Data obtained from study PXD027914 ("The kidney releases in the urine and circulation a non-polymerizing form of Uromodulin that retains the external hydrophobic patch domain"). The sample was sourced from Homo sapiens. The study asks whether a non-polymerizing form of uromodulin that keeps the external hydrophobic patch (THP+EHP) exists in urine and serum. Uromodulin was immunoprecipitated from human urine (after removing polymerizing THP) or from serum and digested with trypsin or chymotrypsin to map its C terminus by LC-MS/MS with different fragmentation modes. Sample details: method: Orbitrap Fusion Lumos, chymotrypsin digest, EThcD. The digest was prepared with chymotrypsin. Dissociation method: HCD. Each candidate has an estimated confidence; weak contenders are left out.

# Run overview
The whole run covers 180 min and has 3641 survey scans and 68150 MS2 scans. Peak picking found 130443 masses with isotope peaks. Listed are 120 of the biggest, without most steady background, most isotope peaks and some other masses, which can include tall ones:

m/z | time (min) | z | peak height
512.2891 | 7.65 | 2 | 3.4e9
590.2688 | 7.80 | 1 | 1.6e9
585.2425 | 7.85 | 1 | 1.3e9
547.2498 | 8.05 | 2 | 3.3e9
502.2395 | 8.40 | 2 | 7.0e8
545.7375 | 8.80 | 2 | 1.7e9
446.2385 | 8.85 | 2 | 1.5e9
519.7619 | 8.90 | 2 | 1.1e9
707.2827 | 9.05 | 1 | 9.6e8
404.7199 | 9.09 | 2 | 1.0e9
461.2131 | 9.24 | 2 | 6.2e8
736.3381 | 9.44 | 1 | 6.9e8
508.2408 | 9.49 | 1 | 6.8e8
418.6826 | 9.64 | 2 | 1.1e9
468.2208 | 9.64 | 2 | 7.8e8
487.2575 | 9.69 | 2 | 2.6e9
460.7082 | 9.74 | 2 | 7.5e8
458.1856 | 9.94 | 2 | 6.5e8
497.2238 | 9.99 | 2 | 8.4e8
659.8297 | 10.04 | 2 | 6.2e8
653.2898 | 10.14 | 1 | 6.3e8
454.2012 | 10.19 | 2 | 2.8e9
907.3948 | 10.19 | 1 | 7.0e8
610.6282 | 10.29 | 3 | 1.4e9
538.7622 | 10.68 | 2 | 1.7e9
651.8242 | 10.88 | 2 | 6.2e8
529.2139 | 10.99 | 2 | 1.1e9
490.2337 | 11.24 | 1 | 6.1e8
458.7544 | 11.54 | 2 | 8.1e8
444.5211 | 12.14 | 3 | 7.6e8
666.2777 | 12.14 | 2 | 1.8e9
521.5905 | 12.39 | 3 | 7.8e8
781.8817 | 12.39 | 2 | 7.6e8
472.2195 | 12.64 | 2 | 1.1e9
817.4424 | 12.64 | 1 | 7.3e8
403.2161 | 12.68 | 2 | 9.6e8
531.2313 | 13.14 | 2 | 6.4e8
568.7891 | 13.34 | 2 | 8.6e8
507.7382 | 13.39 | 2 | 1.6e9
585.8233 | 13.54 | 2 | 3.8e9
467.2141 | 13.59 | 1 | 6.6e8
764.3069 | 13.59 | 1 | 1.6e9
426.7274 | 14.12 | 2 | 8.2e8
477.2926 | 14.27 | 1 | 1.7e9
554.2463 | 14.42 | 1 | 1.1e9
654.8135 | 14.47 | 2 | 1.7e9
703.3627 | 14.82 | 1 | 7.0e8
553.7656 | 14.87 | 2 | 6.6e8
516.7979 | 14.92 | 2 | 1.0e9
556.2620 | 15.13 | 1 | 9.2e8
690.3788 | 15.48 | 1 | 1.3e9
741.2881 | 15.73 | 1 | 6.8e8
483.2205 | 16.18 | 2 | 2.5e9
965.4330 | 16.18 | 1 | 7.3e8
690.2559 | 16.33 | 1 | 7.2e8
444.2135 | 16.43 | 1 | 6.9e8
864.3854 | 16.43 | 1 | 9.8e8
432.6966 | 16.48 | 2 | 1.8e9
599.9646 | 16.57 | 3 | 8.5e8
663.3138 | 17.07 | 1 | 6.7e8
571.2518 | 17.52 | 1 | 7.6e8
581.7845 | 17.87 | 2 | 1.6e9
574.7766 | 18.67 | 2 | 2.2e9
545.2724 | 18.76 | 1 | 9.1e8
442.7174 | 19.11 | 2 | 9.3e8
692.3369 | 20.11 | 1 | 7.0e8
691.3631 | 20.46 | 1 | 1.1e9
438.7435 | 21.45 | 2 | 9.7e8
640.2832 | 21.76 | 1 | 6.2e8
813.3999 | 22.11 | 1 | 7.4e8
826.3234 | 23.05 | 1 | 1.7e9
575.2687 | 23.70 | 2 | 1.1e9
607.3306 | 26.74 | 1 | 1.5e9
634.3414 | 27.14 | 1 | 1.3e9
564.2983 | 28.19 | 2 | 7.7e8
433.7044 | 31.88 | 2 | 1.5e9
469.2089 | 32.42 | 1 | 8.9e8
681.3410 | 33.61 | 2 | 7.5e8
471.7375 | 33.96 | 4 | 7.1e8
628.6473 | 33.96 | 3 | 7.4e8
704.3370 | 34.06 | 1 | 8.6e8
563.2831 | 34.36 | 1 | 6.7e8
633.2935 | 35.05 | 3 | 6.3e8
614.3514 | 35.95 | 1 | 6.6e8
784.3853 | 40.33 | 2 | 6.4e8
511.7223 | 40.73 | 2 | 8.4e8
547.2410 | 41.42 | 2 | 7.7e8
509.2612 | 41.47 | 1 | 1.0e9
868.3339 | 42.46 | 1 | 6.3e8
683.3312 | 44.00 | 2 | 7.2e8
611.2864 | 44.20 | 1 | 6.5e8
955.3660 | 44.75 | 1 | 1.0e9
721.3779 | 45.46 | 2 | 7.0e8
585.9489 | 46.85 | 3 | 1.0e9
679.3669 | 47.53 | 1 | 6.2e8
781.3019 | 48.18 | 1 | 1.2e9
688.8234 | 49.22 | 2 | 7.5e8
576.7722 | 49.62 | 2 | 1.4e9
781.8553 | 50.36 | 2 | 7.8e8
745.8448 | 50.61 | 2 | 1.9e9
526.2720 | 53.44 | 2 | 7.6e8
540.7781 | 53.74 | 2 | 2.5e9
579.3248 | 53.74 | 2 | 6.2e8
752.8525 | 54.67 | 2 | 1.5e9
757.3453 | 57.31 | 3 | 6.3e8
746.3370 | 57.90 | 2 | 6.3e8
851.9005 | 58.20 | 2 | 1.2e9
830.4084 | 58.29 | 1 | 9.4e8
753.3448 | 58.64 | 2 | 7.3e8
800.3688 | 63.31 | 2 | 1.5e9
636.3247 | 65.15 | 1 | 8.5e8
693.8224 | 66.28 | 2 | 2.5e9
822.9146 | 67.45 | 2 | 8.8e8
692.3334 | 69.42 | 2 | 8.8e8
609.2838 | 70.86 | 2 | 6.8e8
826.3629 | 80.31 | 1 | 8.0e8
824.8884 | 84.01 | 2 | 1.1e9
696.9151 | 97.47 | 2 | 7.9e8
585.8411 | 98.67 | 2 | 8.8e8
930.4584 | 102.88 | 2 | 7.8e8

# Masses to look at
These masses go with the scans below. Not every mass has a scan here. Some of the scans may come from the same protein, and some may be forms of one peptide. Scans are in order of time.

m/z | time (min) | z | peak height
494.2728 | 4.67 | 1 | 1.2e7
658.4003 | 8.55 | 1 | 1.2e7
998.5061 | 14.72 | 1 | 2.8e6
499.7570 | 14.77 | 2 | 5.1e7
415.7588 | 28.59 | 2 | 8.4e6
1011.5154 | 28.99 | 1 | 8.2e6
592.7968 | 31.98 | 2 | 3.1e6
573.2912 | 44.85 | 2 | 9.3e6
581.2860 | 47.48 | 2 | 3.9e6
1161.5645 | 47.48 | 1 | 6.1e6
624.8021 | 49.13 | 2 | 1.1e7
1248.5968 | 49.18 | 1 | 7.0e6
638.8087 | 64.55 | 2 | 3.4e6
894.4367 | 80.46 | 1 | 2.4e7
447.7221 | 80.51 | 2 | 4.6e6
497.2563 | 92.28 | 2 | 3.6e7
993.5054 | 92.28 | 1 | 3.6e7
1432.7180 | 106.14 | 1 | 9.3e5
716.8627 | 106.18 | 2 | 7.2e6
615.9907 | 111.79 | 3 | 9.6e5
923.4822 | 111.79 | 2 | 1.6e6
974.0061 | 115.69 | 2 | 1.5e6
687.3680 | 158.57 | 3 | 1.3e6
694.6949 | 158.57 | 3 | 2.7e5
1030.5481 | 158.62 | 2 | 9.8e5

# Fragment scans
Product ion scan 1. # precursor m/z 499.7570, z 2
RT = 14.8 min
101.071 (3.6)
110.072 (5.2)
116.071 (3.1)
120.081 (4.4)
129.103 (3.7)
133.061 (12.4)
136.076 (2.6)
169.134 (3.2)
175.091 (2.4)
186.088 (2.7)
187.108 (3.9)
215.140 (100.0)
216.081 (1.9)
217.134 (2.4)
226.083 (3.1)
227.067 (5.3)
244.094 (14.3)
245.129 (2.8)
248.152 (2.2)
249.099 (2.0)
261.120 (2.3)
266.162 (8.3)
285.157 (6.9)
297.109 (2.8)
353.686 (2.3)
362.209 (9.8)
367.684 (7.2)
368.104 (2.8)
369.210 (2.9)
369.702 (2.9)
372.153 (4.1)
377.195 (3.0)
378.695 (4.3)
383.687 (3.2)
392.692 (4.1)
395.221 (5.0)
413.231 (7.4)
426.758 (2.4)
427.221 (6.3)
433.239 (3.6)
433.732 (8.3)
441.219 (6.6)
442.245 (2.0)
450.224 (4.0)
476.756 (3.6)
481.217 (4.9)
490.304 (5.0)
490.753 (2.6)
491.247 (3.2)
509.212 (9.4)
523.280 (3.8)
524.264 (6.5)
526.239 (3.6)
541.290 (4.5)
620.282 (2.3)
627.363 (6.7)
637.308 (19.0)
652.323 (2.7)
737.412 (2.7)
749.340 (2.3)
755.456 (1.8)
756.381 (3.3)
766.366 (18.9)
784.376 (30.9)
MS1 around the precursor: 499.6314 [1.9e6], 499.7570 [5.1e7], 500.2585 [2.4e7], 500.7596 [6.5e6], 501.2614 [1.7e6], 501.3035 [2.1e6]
Peak identities:
y2: 215.14
b6: 784.38
b5: 637.31
b6-H2O: 766.37
b2: 244.09
y3: 362.21
b4: 509.21
HK internal: 266.16
y7-NH3(2+): 433.73
HKF internal: 413.23
y5: 627.36
b7(2+): 441.22
b2-NH3: 227.07
imm(H): 110.07
y4: 490.30
a4: 481.22
QHKF internal: 541.29
imm(F): 120.08
b6(2+): 392.69
b3: 372.15
imm(Q): 101.07
a6: 756.38
b6-H2O(2+): 383.69
p-NH3(2+): 491.25
b2-H2O: 226.08
y6-NH3(2+): 369.70
FP internal: 245.13
p-H2O(2+): 490.75
FP-CO internal: 217.13
b5-NH3: 620.28
y7(2+): 442.25
Ranking: {"DQQHKFPV": "very high"}

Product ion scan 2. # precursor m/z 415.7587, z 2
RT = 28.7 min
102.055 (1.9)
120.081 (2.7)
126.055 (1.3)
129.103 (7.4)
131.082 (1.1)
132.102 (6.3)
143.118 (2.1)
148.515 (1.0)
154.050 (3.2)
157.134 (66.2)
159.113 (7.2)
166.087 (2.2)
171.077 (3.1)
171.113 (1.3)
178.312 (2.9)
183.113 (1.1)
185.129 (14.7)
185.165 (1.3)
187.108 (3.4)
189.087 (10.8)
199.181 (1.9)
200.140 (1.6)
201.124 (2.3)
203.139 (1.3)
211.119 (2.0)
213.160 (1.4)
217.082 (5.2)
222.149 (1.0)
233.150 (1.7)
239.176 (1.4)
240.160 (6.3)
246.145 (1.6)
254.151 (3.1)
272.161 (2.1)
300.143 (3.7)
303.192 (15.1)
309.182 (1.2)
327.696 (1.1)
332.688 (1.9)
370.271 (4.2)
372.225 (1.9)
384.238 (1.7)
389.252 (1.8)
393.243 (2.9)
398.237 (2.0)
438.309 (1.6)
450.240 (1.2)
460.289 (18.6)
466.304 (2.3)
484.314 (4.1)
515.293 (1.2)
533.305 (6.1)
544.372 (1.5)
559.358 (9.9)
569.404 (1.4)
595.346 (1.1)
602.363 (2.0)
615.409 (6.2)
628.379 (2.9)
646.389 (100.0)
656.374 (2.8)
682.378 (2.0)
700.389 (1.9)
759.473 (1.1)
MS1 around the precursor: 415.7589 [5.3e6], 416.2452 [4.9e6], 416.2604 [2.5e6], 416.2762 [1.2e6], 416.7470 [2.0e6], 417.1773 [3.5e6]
Peak identities:
y6: 646.39
a2: 157.13
y4: 460.29
b2: 185.13
y5: 559.36
SV-CO internal: 159.11
y1: 132.10
SV internal: 187.11
b3-H2O: 254.15
y6-H2O: 628.38
IS internal: 201.12
b3: 272.16
VA-CO internal: 143.12
y3-NH3: 372.23
y3: 389.25
y2: 233.15
VA internal: 171.11
y7: 759.47
IS-H2O internal: 183.11
Ranking: {"AISVARTL": "very high"}

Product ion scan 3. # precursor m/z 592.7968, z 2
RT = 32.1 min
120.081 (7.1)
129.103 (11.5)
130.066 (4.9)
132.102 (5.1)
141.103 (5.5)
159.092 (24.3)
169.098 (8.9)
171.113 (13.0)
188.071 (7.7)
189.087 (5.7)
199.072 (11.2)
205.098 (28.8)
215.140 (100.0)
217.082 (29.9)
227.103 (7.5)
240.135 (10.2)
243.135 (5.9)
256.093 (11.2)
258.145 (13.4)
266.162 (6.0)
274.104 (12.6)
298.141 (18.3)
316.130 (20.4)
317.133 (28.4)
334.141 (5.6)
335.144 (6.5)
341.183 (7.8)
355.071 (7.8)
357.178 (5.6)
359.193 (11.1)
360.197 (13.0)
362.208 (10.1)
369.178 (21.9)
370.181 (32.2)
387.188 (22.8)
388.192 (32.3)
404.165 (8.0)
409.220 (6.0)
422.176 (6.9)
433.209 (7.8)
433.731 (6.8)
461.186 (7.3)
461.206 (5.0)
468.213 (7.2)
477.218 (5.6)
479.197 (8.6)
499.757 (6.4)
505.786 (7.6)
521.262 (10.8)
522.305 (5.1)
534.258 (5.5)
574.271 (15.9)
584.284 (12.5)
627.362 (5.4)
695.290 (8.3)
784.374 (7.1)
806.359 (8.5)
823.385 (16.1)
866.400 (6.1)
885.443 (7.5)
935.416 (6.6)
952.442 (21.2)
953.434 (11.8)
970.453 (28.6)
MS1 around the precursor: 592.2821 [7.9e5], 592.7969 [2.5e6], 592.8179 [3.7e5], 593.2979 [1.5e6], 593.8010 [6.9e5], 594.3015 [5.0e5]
Relative to scan 1, this peptide measures about 186.08 Da heavier. The peaks in common include scan 1's y2, y3 and y5. Shifted by that mass, divided by the ion's charge: scan 1's b4 to 695.29 (b5 here), b5 to 823.39 (b6 here), b6 to 970.45 (b7 here), b7(2+) to 534.26 (b8(2+) here).
Peak identities:
y2: 215.14
b7: 970.45
imm(W): 159.09
b7-H2O: 952.44
b6: 823.39
p-NH3(2+): 584.28
b7-NH3: 953.43
y3: 362.21
b6-NH3: 806.36
b5: 695.29
imm(F): 120.08
y7-NH3(2+): 433.73
y8(2+): 499.76
b7-NH3(2+): 477.22
b8(2+): 534.26
y5: 627.36
Ranking: {"WDQQHKFPV": "very high"}

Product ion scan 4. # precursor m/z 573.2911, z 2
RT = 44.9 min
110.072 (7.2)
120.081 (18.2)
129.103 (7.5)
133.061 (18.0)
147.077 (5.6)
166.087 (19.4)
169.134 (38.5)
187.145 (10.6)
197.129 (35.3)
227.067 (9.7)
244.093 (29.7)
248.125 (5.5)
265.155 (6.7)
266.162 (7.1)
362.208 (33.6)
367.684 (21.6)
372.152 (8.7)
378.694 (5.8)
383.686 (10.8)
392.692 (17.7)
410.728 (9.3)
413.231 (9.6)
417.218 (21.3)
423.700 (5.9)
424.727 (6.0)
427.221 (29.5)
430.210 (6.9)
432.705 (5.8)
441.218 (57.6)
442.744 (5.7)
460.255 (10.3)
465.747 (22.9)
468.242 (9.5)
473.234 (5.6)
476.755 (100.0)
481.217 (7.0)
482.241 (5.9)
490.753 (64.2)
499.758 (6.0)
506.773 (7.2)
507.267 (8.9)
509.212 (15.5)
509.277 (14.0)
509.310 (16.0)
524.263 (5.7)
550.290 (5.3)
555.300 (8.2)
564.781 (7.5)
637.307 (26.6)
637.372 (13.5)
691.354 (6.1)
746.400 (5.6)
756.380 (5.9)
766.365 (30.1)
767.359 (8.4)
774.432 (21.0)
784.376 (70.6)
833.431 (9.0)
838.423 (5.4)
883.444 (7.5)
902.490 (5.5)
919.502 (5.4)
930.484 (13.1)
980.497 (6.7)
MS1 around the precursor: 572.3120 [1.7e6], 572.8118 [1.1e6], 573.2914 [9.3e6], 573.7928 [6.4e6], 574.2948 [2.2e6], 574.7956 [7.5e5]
Compared with scan 1, this peptide measures about 147.07 Da heavier. Shared peaks include scan 1's b2, b3, b4, b5, b6, b6(2+) and b7(2+). Shifted by that mass: that scan's y2 to 362.21 (y3 here), y3 to 509.28 (y4 here), y4 to 637.37 (y5 here), y5 to 774.43 (y6 here).
Peak identities:
b6: 784.38
b8(2+): 490.75
b7(2+): 441.22
PV-CO internal: 169.13
PV internal: 197.13
y3: 362.21
b6-H2O: 766.37
b2: 244.09
b5: 637.31
y6: 774.43
y1: 166.09
imm(F): 120.08
b6(2+): 392.69
b4: 509.21
y4: 509.28
y5: 637.37
b6-H2O(2+): 383.69
b2-NH3: 227.07
HKF internal: 413.23
y8-NH3(2+): 507.27
b3: 372.15
p-NH3(2+): 564.78
imm(H): 110.07
HK internal: 266.16
a4: 481.22
b8: 980.50
y2: 265.16
a6: 756.38
b8-NH3(2+): 482.24
b7-NH3(2+): 432.71
y7: 902.49
Ranking: {"DQQHKFPVF": "very high"}

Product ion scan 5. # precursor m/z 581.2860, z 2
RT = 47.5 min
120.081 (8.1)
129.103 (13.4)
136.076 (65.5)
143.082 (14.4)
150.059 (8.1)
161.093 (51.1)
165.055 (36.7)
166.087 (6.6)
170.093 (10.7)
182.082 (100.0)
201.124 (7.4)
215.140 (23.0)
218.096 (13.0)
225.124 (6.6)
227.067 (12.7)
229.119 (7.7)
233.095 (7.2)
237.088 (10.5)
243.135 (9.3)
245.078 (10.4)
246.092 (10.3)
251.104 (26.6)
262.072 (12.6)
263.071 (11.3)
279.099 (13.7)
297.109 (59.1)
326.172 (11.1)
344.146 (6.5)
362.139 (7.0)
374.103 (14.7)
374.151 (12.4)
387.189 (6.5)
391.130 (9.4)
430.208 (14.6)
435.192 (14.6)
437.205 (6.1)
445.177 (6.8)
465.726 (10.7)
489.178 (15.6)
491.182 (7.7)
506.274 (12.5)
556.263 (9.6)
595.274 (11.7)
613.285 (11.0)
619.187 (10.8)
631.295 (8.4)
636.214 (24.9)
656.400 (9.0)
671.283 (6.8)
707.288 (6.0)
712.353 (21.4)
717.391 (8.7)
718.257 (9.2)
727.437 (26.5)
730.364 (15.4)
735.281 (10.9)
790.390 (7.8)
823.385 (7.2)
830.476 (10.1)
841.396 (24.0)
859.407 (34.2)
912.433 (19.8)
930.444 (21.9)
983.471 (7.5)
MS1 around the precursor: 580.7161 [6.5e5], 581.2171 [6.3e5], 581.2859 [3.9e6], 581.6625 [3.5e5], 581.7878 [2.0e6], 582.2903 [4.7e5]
Peak identities:
y2: 161.09
b8: 859.41
b8-H2O: 841.40
a2: 215.14
b9: 930.44
b7-H2O: 712.35
b9-H2O: 912.43
b7: 730.36
y2-H2O: 143.08
b3-H2O: 326.17
b6-H2O: 613.29
b5-H2O: 556.26
b2: 243.14
b6: 631.30
b10-H2O: 983.47
b2-H2O: 225.12
ETGV internal: 387.19
Ranking: {"ELTETGVEAAAA": "very high"}

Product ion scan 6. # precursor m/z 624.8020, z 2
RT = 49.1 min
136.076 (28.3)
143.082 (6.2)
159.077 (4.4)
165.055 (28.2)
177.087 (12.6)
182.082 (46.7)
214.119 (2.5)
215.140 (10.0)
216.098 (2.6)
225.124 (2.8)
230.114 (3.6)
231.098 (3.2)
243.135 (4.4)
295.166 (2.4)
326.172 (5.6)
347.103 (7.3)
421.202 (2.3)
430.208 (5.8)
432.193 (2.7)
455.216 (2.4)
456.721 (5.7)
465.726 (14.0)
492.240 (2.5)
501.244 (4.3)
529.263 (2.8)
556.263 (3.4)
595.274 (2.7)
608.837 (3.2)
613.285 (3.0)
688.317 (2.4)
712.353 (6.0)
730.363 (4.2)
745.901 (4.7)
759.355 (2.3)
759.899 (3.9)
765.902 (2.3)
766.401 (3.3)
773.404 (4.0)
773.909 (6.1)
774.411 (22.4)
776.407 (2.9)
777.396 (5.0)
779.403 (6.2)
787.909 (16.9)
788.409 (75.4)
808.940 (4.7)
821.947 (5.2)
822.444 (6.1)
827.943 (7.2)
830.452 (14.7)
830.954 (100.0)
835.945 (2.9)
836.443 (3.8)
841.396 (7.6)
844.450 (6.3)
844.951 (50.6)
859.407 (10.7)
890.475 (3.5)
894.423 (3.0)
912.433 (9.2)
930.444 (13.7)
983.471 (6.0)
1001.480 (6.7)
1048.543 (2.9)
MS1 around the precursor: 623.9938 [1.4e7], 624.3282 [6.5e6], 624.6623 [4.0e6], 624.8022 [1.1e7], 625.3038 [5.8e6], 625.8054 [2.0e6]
Against scan 5, the neutral mass is about 87.03 Da heavier. Recurring here: that scan's b2, b7, b8 and b9.
Peak identities:
b9: 930.44
y2: 177.09
b8: 859.41
a2: 215.14
b9-H2O: 912.43
b8-H2O: 841.40
b10: 1001.48
b7-H2O: 712.35
b10-H2O: 983.47
b3-H2O: 326.17
y2-H2O: 159.08
b2: 243.14
b7: 730.36
y3-H2O: 230.11
b5-H2O: 556.26
b6-H2O: 613.29
b2-H2O: 225.12
b4-H2O: 455.22
Ranking: {"ELTETGVEAAAAS": "very high"}

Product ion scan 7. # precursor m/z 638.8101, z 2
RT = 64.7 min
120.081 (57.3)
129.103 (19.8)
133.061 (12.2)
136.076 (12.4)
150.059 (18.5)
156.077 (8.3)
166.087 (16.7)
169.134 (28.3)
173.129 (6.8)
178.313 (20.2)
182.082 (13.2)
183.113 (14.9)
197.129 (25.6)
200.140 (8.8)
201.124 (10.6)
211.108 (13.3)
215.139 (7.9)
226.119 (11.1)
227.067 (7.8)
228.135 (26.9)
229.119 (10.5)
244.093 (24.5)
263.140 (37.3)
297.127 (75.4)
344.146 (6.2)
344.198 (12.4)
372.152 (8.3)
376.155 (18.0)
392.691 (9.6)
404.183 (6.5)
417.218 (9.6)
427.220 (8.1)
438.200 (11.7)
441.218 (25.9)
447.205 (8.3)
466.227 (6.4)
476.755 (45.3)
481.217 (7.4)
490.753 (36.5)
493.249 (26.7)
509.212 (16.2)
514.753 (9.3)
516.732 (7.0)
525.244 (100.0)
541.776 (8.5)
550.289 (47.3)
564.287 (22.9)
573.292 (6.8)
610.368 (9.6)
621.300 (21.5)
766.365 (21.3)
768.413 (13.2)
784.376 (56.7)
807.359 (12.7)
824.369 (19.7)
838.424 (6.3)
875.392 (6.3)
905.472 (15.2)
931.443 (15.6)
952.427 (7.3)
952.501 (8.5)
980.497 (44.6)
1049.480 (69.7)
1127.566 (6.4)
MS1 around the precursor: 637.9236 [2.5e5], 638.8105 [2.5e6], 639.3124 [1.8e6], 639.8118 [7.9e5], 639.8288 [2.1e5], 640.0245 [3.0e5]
Compared with scan 4, the neutral mass is about 131.04 Da heavier. Shared peaks include scan 4's b2, b3, b4, b6, b6(2+), b7(2+), b8 and b8(2+). Moved by the same mass: that scan's y1 to 297.13 (y2 here), y3 to 493.25 (y4 here), y5 to 768.41 (y6 here), y6 to 905.47 (y7 here).
Peak identities:
y2: 297.13
imm(F): 120.08
b6: 784.38
b8: 980.50
b8(2+): 490.75
y4: 493.25
b7(2+): 441.22
b2: 244.09
b9(2+): 564.29
b6-H2O: 766.37
y1: 150.06
b4: 509.21
y7: 905.47
y6: 768.41
FPV internal: 344.20
b6(2+): 392.69
a8: 952.50
b3: 372.15
b2-NH3: 227.07
a4: 481.22
b9: 1127.57
Ranking: {"DQQHKFPVFM": "very high"}

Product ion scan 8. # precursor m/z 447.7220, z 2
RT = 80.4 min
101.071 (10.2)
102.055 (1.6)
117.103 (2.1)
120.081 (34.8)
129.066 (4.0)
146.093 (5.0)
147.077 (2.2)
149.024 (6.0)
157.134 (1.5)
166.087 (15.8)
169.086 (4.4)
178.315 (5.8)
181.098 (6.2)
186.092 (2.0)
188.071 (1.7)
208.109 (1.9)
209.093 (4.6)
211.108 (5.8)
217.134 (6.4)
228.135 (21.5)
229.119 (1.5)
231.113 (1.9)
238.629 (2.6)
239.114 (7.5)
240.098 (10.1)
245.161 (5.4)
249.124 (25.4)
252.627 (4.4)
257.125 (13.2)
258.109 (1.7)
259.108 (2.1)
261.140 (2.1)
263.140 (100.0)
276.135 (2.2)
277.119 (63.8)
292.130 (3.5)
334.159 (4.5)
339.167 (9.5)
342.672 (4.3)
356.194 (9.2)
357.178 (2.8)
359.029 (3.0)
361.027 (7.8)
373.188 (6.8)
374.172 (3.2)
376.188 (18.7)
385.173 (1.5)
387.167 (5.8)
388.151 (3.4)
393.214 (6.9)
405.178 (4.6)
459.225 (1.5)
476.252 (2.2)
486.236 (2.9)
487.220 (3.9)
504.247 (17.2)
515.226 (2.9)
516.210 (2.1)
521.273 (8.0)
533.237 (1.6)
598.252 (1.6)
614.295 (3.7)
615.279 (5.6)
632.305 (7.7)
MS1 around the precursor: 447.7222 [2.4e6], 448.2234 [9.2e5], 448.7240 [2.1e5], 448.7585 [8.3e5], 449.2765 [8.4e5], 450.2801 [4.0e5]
Peak identities:
y2: 263.14
b2: 277.12
imm(F): 120.08
a2: 249.12
VQ internal: 228.14
b3: 376.19
b4: 504.25
y1: 166.09
QQ internal: 257.13
imm(Q): 101.07
EVQ-H2O internal: 339.17
VQQ internal: 356.19
b5: 632.31
y3-H2O: 373.19
EV-H2O internal: 211.11
b5-NH3: 615.28
b4-NH3: 487.22
b5-H2O: 614.30
y3-NH3: 374.17
b4-H2O: 486.24
EVQ internal: 357.18
a4: 476.25
b2-H2O: 259.11
imm(E): 102.06
EV internal: 229.12
Ranking: {"FEVQQPF": "very high"}

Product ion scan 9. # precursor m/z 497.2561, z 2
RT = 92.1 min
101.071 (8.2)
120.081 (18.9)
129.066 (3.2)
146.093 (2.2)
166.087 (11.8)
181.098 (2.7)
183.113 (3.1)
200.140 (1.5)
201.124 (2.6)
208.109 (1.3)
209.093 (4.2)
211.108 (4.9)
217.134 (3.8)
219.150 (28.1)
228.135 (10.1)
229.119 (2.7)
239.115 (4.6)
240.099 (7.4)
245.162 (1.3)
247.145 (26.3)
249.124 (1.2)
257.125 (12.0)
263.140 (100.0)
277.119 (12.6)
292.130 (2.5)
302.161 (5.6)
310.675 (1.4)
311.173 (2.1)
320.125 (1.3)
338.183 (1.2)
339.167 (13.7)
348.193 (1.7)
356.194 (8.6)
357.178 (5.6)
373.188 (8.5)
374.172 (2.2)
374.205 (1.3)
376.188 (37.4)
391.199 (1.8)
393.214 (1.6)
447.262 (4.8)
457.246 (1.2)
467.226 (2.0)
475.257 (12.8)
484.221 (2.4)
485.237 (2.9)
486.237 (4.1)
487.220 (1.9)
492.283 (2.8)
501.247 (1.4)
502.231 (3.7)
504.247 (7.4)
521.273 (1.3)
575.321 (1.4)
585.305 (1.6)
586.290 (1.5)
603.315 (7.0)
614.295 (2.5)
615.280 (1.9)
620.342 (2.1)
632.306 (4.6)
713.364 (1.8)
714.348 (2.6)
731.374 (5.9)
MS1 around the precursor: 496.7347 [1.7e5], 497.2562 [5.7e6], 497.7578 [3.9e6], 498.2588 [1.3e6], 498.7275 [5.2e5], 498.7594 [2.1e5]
Against scan 8, this peptide measures about 99.07 Da heavier. The peaks in common include scan 8's y1 and y2. Moved by the same mass: scan 8's b2 to 376.19 (b3 here), b3 to 475.26 (b4 here), b4 to 603.32 (b5 here), b5 to 731.37 (b6 here).
Peak identities:
y2: 263.14
b3: 376.19
a2: 219.15
b2: 247.15
imm(F): 120.08
EVQ-H2O internal: 339.17
b4: 475.26
FE internal: 277.12
QQ internal: 257.13
y1: 166.09
VQ internal: 228.14
VQQ internal: 356.19
y3-H2O: 373.19
imm(Q): 101.07
FEVQ internal: 504.25
b5: 603.32
b6: 731.37
EVQ internal: 357.18
EV-H2O internal: 211.11
a4: 447.26
y4-NH3: 502.23
EVQQ internal: 485.24
EV internal: 229.12
EV-CO internal: 201.12
b6-NH3: 714.35
y3-NH3: 374.17
y3: 391.20
b6-H2O: 713.36
a3: 348.19
b5-H2O: 585.31
b5-NH3: 586.29
VQ-CO internal: 200.14
a5: 575.32
y4-H2O: 501.25
b4-H2O: 457.25
FE-CO internal: 249.12
Ranking: {"VFEVQQPF": "very high"}

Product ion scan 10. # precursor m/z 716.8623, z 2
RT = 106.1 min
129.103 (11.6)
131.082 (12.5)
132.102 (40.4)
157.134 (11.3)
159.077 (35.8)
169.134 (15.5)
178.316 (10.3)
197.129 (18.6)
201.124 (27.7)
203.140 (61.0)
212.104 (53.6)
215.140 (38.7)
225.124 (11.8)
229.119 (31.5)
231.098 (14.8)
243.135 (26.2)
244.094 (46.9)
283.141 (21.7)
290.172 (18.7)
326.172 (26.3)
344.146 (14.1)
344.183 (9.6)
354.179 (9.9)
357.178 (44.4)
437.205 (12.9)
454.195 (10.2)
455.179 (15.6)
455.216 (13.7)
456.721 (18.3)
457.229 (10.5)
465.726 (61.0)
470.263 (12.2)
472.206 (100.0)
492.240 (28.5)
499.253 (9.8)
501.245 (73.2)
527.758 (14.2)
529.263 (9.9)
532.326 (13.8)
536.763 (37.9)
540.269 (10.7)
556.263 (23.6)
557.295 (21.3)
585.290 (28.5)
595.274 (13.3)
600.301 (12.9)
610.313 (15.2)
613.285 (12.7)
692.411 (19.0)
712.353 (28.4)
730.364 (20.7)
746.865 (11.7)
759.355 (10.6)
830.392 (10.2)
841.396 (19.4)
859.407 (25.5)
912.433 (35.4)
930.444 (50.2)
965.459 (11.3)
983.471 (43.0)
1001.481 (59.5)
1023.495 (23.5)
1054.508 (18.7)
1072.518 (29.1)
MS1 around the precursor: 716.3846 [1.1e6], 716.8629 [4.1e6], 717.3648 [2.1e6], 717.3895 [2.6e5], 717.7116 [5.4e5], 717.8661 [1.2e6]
Compared with scan 6, this peptide measures about 184.12 Da heavier. Shared peaks include that scan's b2, b7, b8, b9 and b10.
Peak identities:
y2: 203.14
b10: 1001.48
b9: 930.44
GVEA internal: 357.18
b10-H2O: 983.47
y1: 132.10
a2: 215.14
b9-H2O: 912.43
b11: 1072.52
b7-H2O: 712.35
b3-H2O: 326.17
b2: 243.14
b8: 859.41
b5-H2O: 556.26
b7: 730.36
b8-H2O: 841.40
y3: 290.17
b11-H2O: 1054.51
b4-H2O: 455.22
b6-H2O: 613.29
b2-H2O: 225.12
b3: 344.18
Ranking: {"ELTETGVEAAAASAI": "very high"}

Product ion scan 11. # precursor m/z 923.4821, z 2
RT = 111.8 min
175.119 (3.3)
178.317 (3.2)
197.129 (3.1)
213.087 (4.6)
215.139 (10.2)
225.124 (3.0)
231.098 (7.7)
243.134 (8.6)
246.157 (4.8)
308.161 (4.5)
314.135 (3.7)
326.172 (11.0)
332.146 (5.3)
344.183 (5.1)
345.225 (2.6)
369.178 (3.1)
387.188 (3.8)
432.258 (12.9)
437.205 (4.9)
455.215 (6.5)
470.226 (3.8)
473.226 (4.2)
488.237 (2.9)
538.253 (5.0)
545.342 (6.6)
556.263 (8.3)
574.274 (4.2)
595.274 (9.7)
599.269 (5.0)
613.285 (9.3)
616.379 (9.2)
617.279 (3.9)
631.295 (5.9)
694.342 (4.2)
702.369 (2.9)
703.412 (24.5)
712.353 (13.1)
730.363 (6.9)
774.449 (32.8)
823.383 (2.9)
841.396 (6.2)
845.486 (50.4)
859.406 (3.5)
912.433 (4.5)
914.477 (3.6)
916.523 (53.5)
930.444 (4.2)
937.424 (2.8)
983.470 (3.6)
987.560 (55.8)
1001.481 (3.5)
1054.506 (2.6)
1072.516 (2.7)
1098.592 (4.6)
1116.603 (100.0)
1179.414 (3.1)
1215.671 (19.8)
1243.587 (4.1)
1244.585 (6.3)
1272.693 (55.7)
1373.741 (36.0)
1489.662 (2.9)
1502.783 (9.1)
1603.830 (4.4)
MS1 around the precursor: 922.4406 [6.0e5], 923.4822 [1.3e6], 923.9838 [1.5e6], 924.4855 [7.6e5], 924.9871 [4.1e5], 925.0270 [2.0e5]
Relative to scan 10, the neutral mass is about 413.24 Da heavier. Recurring here: scan 10's b2, b3, b7, b8, b9, b10 and b11. Moved by the same mass: that scan's y1 to 545.34 (y5 here), y2 to 616.38 (y6 here), y3 to 703.41 (y7 here).
Peak identities:
y12: 1116.60
y11: 987.56
y14: 1272.69
y10: 916.52
y9: 845.49
y15: 1373.74
y8: 774.45
y7: 703.41
y13: 1215.67
b7-H2O: 712.35
y4: 432.26
b3-H2O: 326.17
a2: 215.14
b6-H2O: 613.29
y6: 616.38
y16: 1502.78
b2: 243.13
b5-H2O: 556.26
TE internal: 231.10
b7: 730.36
y5: 545.34
b4-H2O: 455.22
b8-H2O: 841.40
b6: 631.30
TET internal: 332.15
b3: 344.18
y2: 246.16
y12-H2O: 1098.59
TE-H2O internal: 213.09
b9-H2O: 912.43
y17: 1603.83
b4: 473.23
b5: 574.27
b9: 930.44
ETGV internal: 387.19
TET-H2O internal: 314.14
b10-H2O: 983.47
p-H2O(2+): 914.48
b10: 1001.48
b8: 859.41
y1: 175.12
b2-H2O: 225.12
a7: 702.37
b11: 1072.52
y3: 345.23
b11-H2O: 1054.51
Ranking: {"ELTETGVEAAAASAISVAR": "very high"}

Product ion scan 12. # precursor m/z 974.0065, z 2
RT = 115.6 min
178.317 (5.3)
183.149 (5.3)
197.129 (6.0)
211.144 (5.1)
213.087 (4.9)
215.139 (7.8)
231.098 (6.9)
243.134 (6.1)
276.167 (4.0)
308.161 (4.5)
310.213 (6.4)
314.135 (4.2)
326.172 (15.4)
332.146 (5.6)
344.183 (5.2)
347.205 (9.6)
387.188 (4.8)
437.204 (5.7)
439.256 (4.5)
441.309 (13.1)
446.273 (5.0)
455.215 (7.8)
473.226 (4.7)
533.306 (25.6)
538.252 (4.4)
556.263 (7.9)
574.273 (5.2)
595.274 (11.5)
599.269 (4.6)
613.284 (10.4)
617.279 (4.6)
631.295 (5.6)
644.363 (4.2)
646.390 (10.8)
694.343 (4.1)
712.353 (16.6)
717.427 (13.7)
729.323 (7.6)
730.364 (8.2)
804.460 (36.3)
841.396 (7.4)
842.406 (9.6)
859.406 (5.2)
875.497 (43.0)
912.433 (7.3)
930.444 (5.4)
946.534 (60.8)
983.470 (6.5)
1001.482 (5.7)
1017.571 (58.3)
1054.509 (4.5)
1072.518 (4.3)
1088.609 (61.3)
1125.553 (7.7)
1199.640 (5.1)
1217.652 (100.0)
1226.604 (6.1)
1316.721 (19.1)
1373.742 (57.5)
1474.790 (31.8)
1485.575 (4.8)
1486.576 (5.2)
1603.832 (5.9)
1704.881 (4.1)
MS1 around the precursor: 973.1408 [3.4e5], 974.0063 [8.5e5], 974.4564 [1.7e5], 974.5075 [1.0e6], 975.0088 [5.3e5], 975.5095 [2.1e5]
Compared with scan 11, the neutral mass is about 101.05 Da heavier. The peaks in common include scan 11's b4, b5, b6, b7, b8, b9, b10 and b11. Shifted by that mass: that scan's y1 to 276.17 (y2 here), y2 to 347.21 (y3 here), y3 to 446.27 (y4 here), y4 to 533.31 (y5 here), y5 to 646.39 (y6 here).
Peak identities:
y13: 1217.65
y12: 1088.61
y10: 946.53
y11: 1017.57
y15: 1373.74
y9: 875.50
y8: 804.46
y16: 1474.79
y5: 533.31
y14: 1316.72
b7-H2O: 712.35
b3-H2O: 326.17
y7: 717.43
y6: 646.39
b6-H2O: 613.28
y3: 347.21
b7: 730.36
b5-H2O: 556.26
b4-H2O: 455.22
a2: 215.14
b12-H2O: 1125.55
b8-H2O: 841.40
b9-H2O: 912.43
TE internal: 231.10
b10-H2O: 983.47
b2: 243.13
y17: 1603.83
b10: 1001.48
TET internal: 332.15
b6: 631.30
b9: 930.44
b5: 574.27
b8: 859.41
b3: 344.18
y13-H2O: 1199.64
y4: 446.27
TE-H2O internal: 213.09
ETGV internal: 387.19
b4: 473.23
b11-H2O: 1054.51
b11: 1072.52
TET-H2O internal: 314.14
y18: 1704.88
y2: 276.17
Ranking: {"ELTETGVEAAAASAISVART": "very high"}

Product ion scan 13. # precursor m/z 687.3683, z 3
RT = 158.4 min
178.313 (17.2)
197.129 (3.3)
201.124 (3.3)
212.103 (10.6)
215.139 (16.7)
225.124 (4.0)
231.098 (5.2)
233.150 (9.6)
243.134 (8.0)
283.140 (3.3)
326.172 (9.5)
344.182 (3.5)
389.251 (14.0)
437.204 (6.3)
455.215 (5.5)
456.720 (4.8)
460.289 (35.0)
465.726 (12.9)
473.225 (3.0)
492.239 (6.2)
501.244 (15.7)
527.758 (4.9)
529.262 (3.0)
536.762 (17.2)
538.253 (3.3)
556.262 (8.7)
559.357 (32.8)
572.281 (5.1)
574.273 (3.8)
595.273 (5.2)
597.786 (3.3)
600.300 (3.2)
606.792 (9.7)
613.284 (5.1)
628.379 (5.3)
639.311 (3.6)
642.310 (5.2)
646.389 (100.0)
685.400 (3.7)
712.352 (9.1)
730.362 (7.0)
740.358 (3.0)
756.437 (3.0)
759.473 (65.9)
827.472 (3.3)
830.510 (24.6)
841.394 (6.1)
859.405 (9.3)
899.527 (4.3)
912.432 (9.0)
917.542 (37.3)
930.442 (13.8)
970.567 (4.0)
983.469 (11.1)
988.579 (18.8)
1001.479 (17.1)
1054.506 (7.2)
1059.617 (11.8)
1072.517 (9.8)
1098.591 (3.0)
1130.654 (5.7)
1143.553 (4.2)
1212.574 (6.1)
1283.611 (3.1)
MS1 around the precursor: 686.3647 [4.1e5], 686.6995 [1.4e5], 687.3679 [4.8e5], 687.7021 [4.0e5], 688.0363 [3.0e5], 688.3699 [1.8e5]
Compared with scan 12, the neutral mass is about 113.08 Da heavier. The peaks in common include that scan's b3, b4, b5, b7, b8, b9, b10 and b11. Shifted by that mass: scan 12's y2 to 389.25 (y3 here), y3 to 460.29 (y4 here), y4 to 559.36 (y5 here), y5 to 646.39 (y6 here), y6 to 759.47 (y7 here).
Peak identities:
y6: 646.39
y7: 759.47
y9: 917.54
y4: 460.29
y5: 559.36
y8: 830.51
y10: 988.58
b10: 1001.48
a2: 215.14
y3: 389.25
b9: 930.44
y11: 1059.62
b10-H2O: 983.47
b11: 1072.52
y2: 233.15
b3-H2O: 326.17
b8: 859.41
b7-H2O: 712.35
b9-H2O: 912.43
b5-H2O: 556.26
b2: 243.13
b11-H2O: 1054.51
b7: 730.36
b13-H2O: 1212.57
b8-H2O: 841.39
y12: 1130.65
b4-H2O: 455.22
y6-H2O: 628.38
TE internal: 231.10
b6-H2O: 613.28
y9-H2O: 899.53
b12: 1143.55
y10-H2O: 970.57
b2-H2O: 225.12
b5: 574.27
b3: 344.18
IS internal: 201.12
b14-H2O: 1283.61
b4: 473.23
Ranking: {"ELTETGVEAAAASAISVARTL": "very high"}

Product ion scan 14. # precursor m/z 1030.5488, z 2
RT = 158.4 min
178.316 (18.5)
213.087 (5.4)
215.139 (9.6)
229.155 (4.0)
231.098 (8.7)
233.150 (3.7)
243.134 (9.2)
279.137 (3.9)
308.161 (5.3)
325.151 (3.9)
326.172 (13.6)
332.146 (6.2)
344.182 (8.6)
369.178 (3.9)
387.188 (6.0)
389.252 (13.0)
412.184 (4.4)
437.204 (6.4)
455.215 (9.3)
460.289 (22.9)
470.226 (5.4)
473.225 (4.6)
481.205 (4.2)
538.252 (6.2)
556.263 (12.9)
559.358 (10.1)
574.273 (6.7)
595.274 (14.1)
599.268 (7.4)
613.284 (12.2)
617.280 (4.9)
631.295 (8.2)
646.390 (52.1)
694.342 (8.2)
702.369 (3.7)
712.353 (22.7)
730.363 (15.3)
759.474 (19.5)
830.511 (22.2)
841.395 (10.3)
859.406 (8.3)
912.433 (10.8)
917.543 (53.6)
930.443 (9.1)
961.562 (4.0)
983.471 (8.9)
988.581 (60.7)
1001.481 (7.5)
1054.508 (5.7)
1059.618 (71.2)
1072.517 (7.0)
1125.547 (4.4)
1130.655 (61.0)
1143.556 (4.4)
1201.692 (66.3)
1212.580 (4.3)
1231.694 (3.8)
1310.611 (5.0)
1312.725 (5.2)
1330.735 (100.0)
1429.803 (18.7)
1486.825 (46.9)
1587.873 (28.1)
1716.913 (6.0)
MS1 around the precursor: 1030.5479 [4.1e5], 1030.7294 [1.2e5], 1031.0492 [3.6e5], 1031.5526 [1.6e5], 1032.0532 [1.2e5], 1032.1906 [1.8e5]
The same neutral mass as scan 13, in a different charge state and at about the same time. Recurring here: that scan's y5, y6, y7, y8, y9, y10, y11 and y12.
Peak identities:
y14: 1330.74
y11: 1059.62
y13: 1201.69
y12: 1130.66
y10: 988.58
y9: 917.54
y6: 646.39
y16: 1486.83
y17: 1587.87
y4: 460.29
b7-H2O: 712.35
y8: 830.51
y7: 759.47
y15: 1429.80
b7: 730.36
b3-H2O: 326.17
y3: 389.25
b5-H2O: 556.26
b6-H2O: 613.28
b9-H2O: 912.43
b8-H2O: 841.40
y5: 559.36
a2: 215.14
b4-H2O: 455.22
b2: 243.13
b9: 930.44
b10-H2O: 983.47
TE internal: 231.10
b3: 344.18
b8: 859.41
b6: 631.30
b10: 1001.48
b11: 1072.52
b5: 574.27
TET internal: 332.15
ETGV internal: 387.19
y18: 1716.91
b11-H2O: 1054.51
TE-H2O internal: 213.09
y14-H2O: 1312.73
b4: 473.23
b12-H2O: 1125.55
b12: 1143.56
b13-H2O: 1212.58
a7: 702.37
y2: 233.15
Ranking: {"ELTETGVEAAAASAISVARTL": "very high"}

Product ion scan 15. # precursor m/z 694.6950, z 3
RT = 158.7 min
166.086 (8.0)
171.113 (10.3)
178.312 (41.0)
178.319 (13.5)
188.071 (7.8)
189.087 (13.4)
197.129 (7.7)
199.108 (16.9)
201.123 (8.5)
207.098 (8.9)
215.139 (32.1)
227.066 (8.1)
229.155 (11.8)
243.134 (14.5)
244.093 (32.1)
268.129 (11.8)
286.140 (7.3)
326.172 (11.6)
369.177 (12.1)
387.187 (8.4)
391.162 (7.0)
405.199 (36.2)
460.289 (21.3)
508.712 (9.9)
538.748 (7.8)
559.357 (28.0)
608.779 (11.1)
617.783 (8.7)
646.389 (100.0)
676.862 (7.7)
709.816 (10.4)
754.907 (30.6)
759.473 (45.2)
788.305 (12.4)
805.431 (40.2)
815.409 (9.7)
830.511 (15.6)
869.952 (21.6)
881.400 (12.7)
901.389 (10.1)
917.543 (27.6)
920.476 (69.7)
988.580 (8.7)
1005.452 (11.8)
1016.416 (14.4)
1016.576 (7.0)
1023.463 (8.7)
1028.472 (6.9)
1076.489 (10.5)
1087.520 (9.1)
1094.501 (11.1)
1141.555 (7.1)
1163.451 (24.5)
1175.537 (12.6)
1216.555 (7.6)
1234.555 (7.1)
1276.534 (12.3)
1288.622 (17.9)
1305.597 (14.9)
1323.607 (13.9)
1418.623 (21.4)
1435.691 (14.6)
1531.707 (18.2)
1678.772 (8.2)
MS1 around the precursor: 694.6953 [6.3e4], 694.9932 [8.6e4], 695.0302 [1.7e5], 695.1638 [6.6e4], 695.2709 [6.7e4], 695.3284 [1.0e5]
Relative to scan 13, this peptide measures about 21.98 Da heavier. Shared peaks include that scan's b2, y4, y5, y6, y7, y8, y9 and y10. Shifted by that mass: that scan's b10 to 1023.46, b11 to 1094.50.
Peak identities:
y6: 646.39
y19(2+): 920.48
y7: 759.47
y17(2+): 805.43
a2: 215.14
y16(2+): 754.91
y5: 559.36
y9: 917.54
y18(2+): 869.95
y4: 460.29
y8: 830.51
b14-H2O: 1305.60
b2: 243.13
b14: 1323.61
b10-H2O: 1005.45
b3-H2O: 326.17
b11: 1094.50
b11-H2O: 1076.49
VA internal: 171.11
b10: 1023.46
y10: 988.58
IS internal: 201.12
ETGV internal: 387.19
y14(2+): 676.86
b13-H2O: 1234.56
Ranking: {"ELTETGVEAAAASAISVARTL with a sodium ion in place of a proton (+21.982 Da) (unlocalised)": "high"}

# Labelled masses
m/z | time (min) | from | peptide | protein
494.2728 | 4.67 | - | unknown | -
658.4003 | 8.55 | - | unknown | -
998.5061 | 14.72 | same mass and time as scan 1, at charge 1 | DQQHKFPV | SERPING1
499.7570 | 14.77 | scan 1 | DQQHKFPV | SERPING1
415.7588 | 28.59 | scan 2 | AISVARTL | SERPING1
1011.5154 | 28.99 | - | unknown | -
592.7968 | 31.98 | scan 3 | WDQQHKFPV | SERPING1
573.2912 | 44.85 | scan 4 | DQQHKFPVF | SERPING1
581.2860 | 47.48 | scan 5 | ELTETGVEAAAA | SERPING1
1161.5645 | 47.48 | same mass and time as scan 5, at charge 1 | ELTETGVEAAAA | SERPING1
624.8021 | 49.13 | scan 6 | ELTETGVEAAAAS | SERPING1
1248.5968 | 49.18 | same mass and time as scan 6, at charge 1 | ELTETGVEAAAAS | SERPING1
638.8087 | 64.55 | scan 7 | DQQHKFPVFM | SERPING1
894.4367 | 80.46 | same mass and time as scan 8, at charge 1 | FEVQQPF | SERPING1
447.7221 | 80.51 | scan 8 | FEVQQPF | SERPING1
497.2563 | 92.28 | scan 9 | VFEVQQPF | SERPING1
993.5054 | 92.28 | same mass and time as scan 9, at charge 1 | VFEVQQPF | SERPING1
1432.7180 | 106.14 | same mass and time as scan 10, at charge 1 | ELTETGVEAAAASAI | SERPING1
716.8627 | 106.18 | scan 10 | ELTETGVEAAAASAI | SERPING1
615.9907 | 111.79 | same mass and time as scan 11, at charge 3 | ELTETGVEAAAASAISVAR | SERPING1
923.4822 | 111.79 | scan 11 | ELTETGVEAAAASAISVAR | SERPING1
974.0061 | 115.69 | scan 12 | ELTETGVEAAAASAISVART | SERPING1
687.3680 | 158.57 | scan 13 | ELTETGVEAAAASAISVARTL | SERPING1
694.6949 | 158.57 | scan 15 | ELTETGVEAAAASAISVARTL and a sodium ion in place of a proton (+21.982 Da), position not fixed by the fragments | SERPING1
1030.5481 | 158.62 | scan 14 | ELTETGVEAAAASAISVARTL | SERPING1

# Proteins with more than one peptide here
- Scans 1, 2, 3, 4, 5, 6, 7, 8, 9, 10, 11, 12, 13, 14 and 15: 13 peptides of Plasma protease C1 inhibitor (SERPING1, P05155). These scans cover residues 448-468, 470-477 and 482-492 of its 500 residues.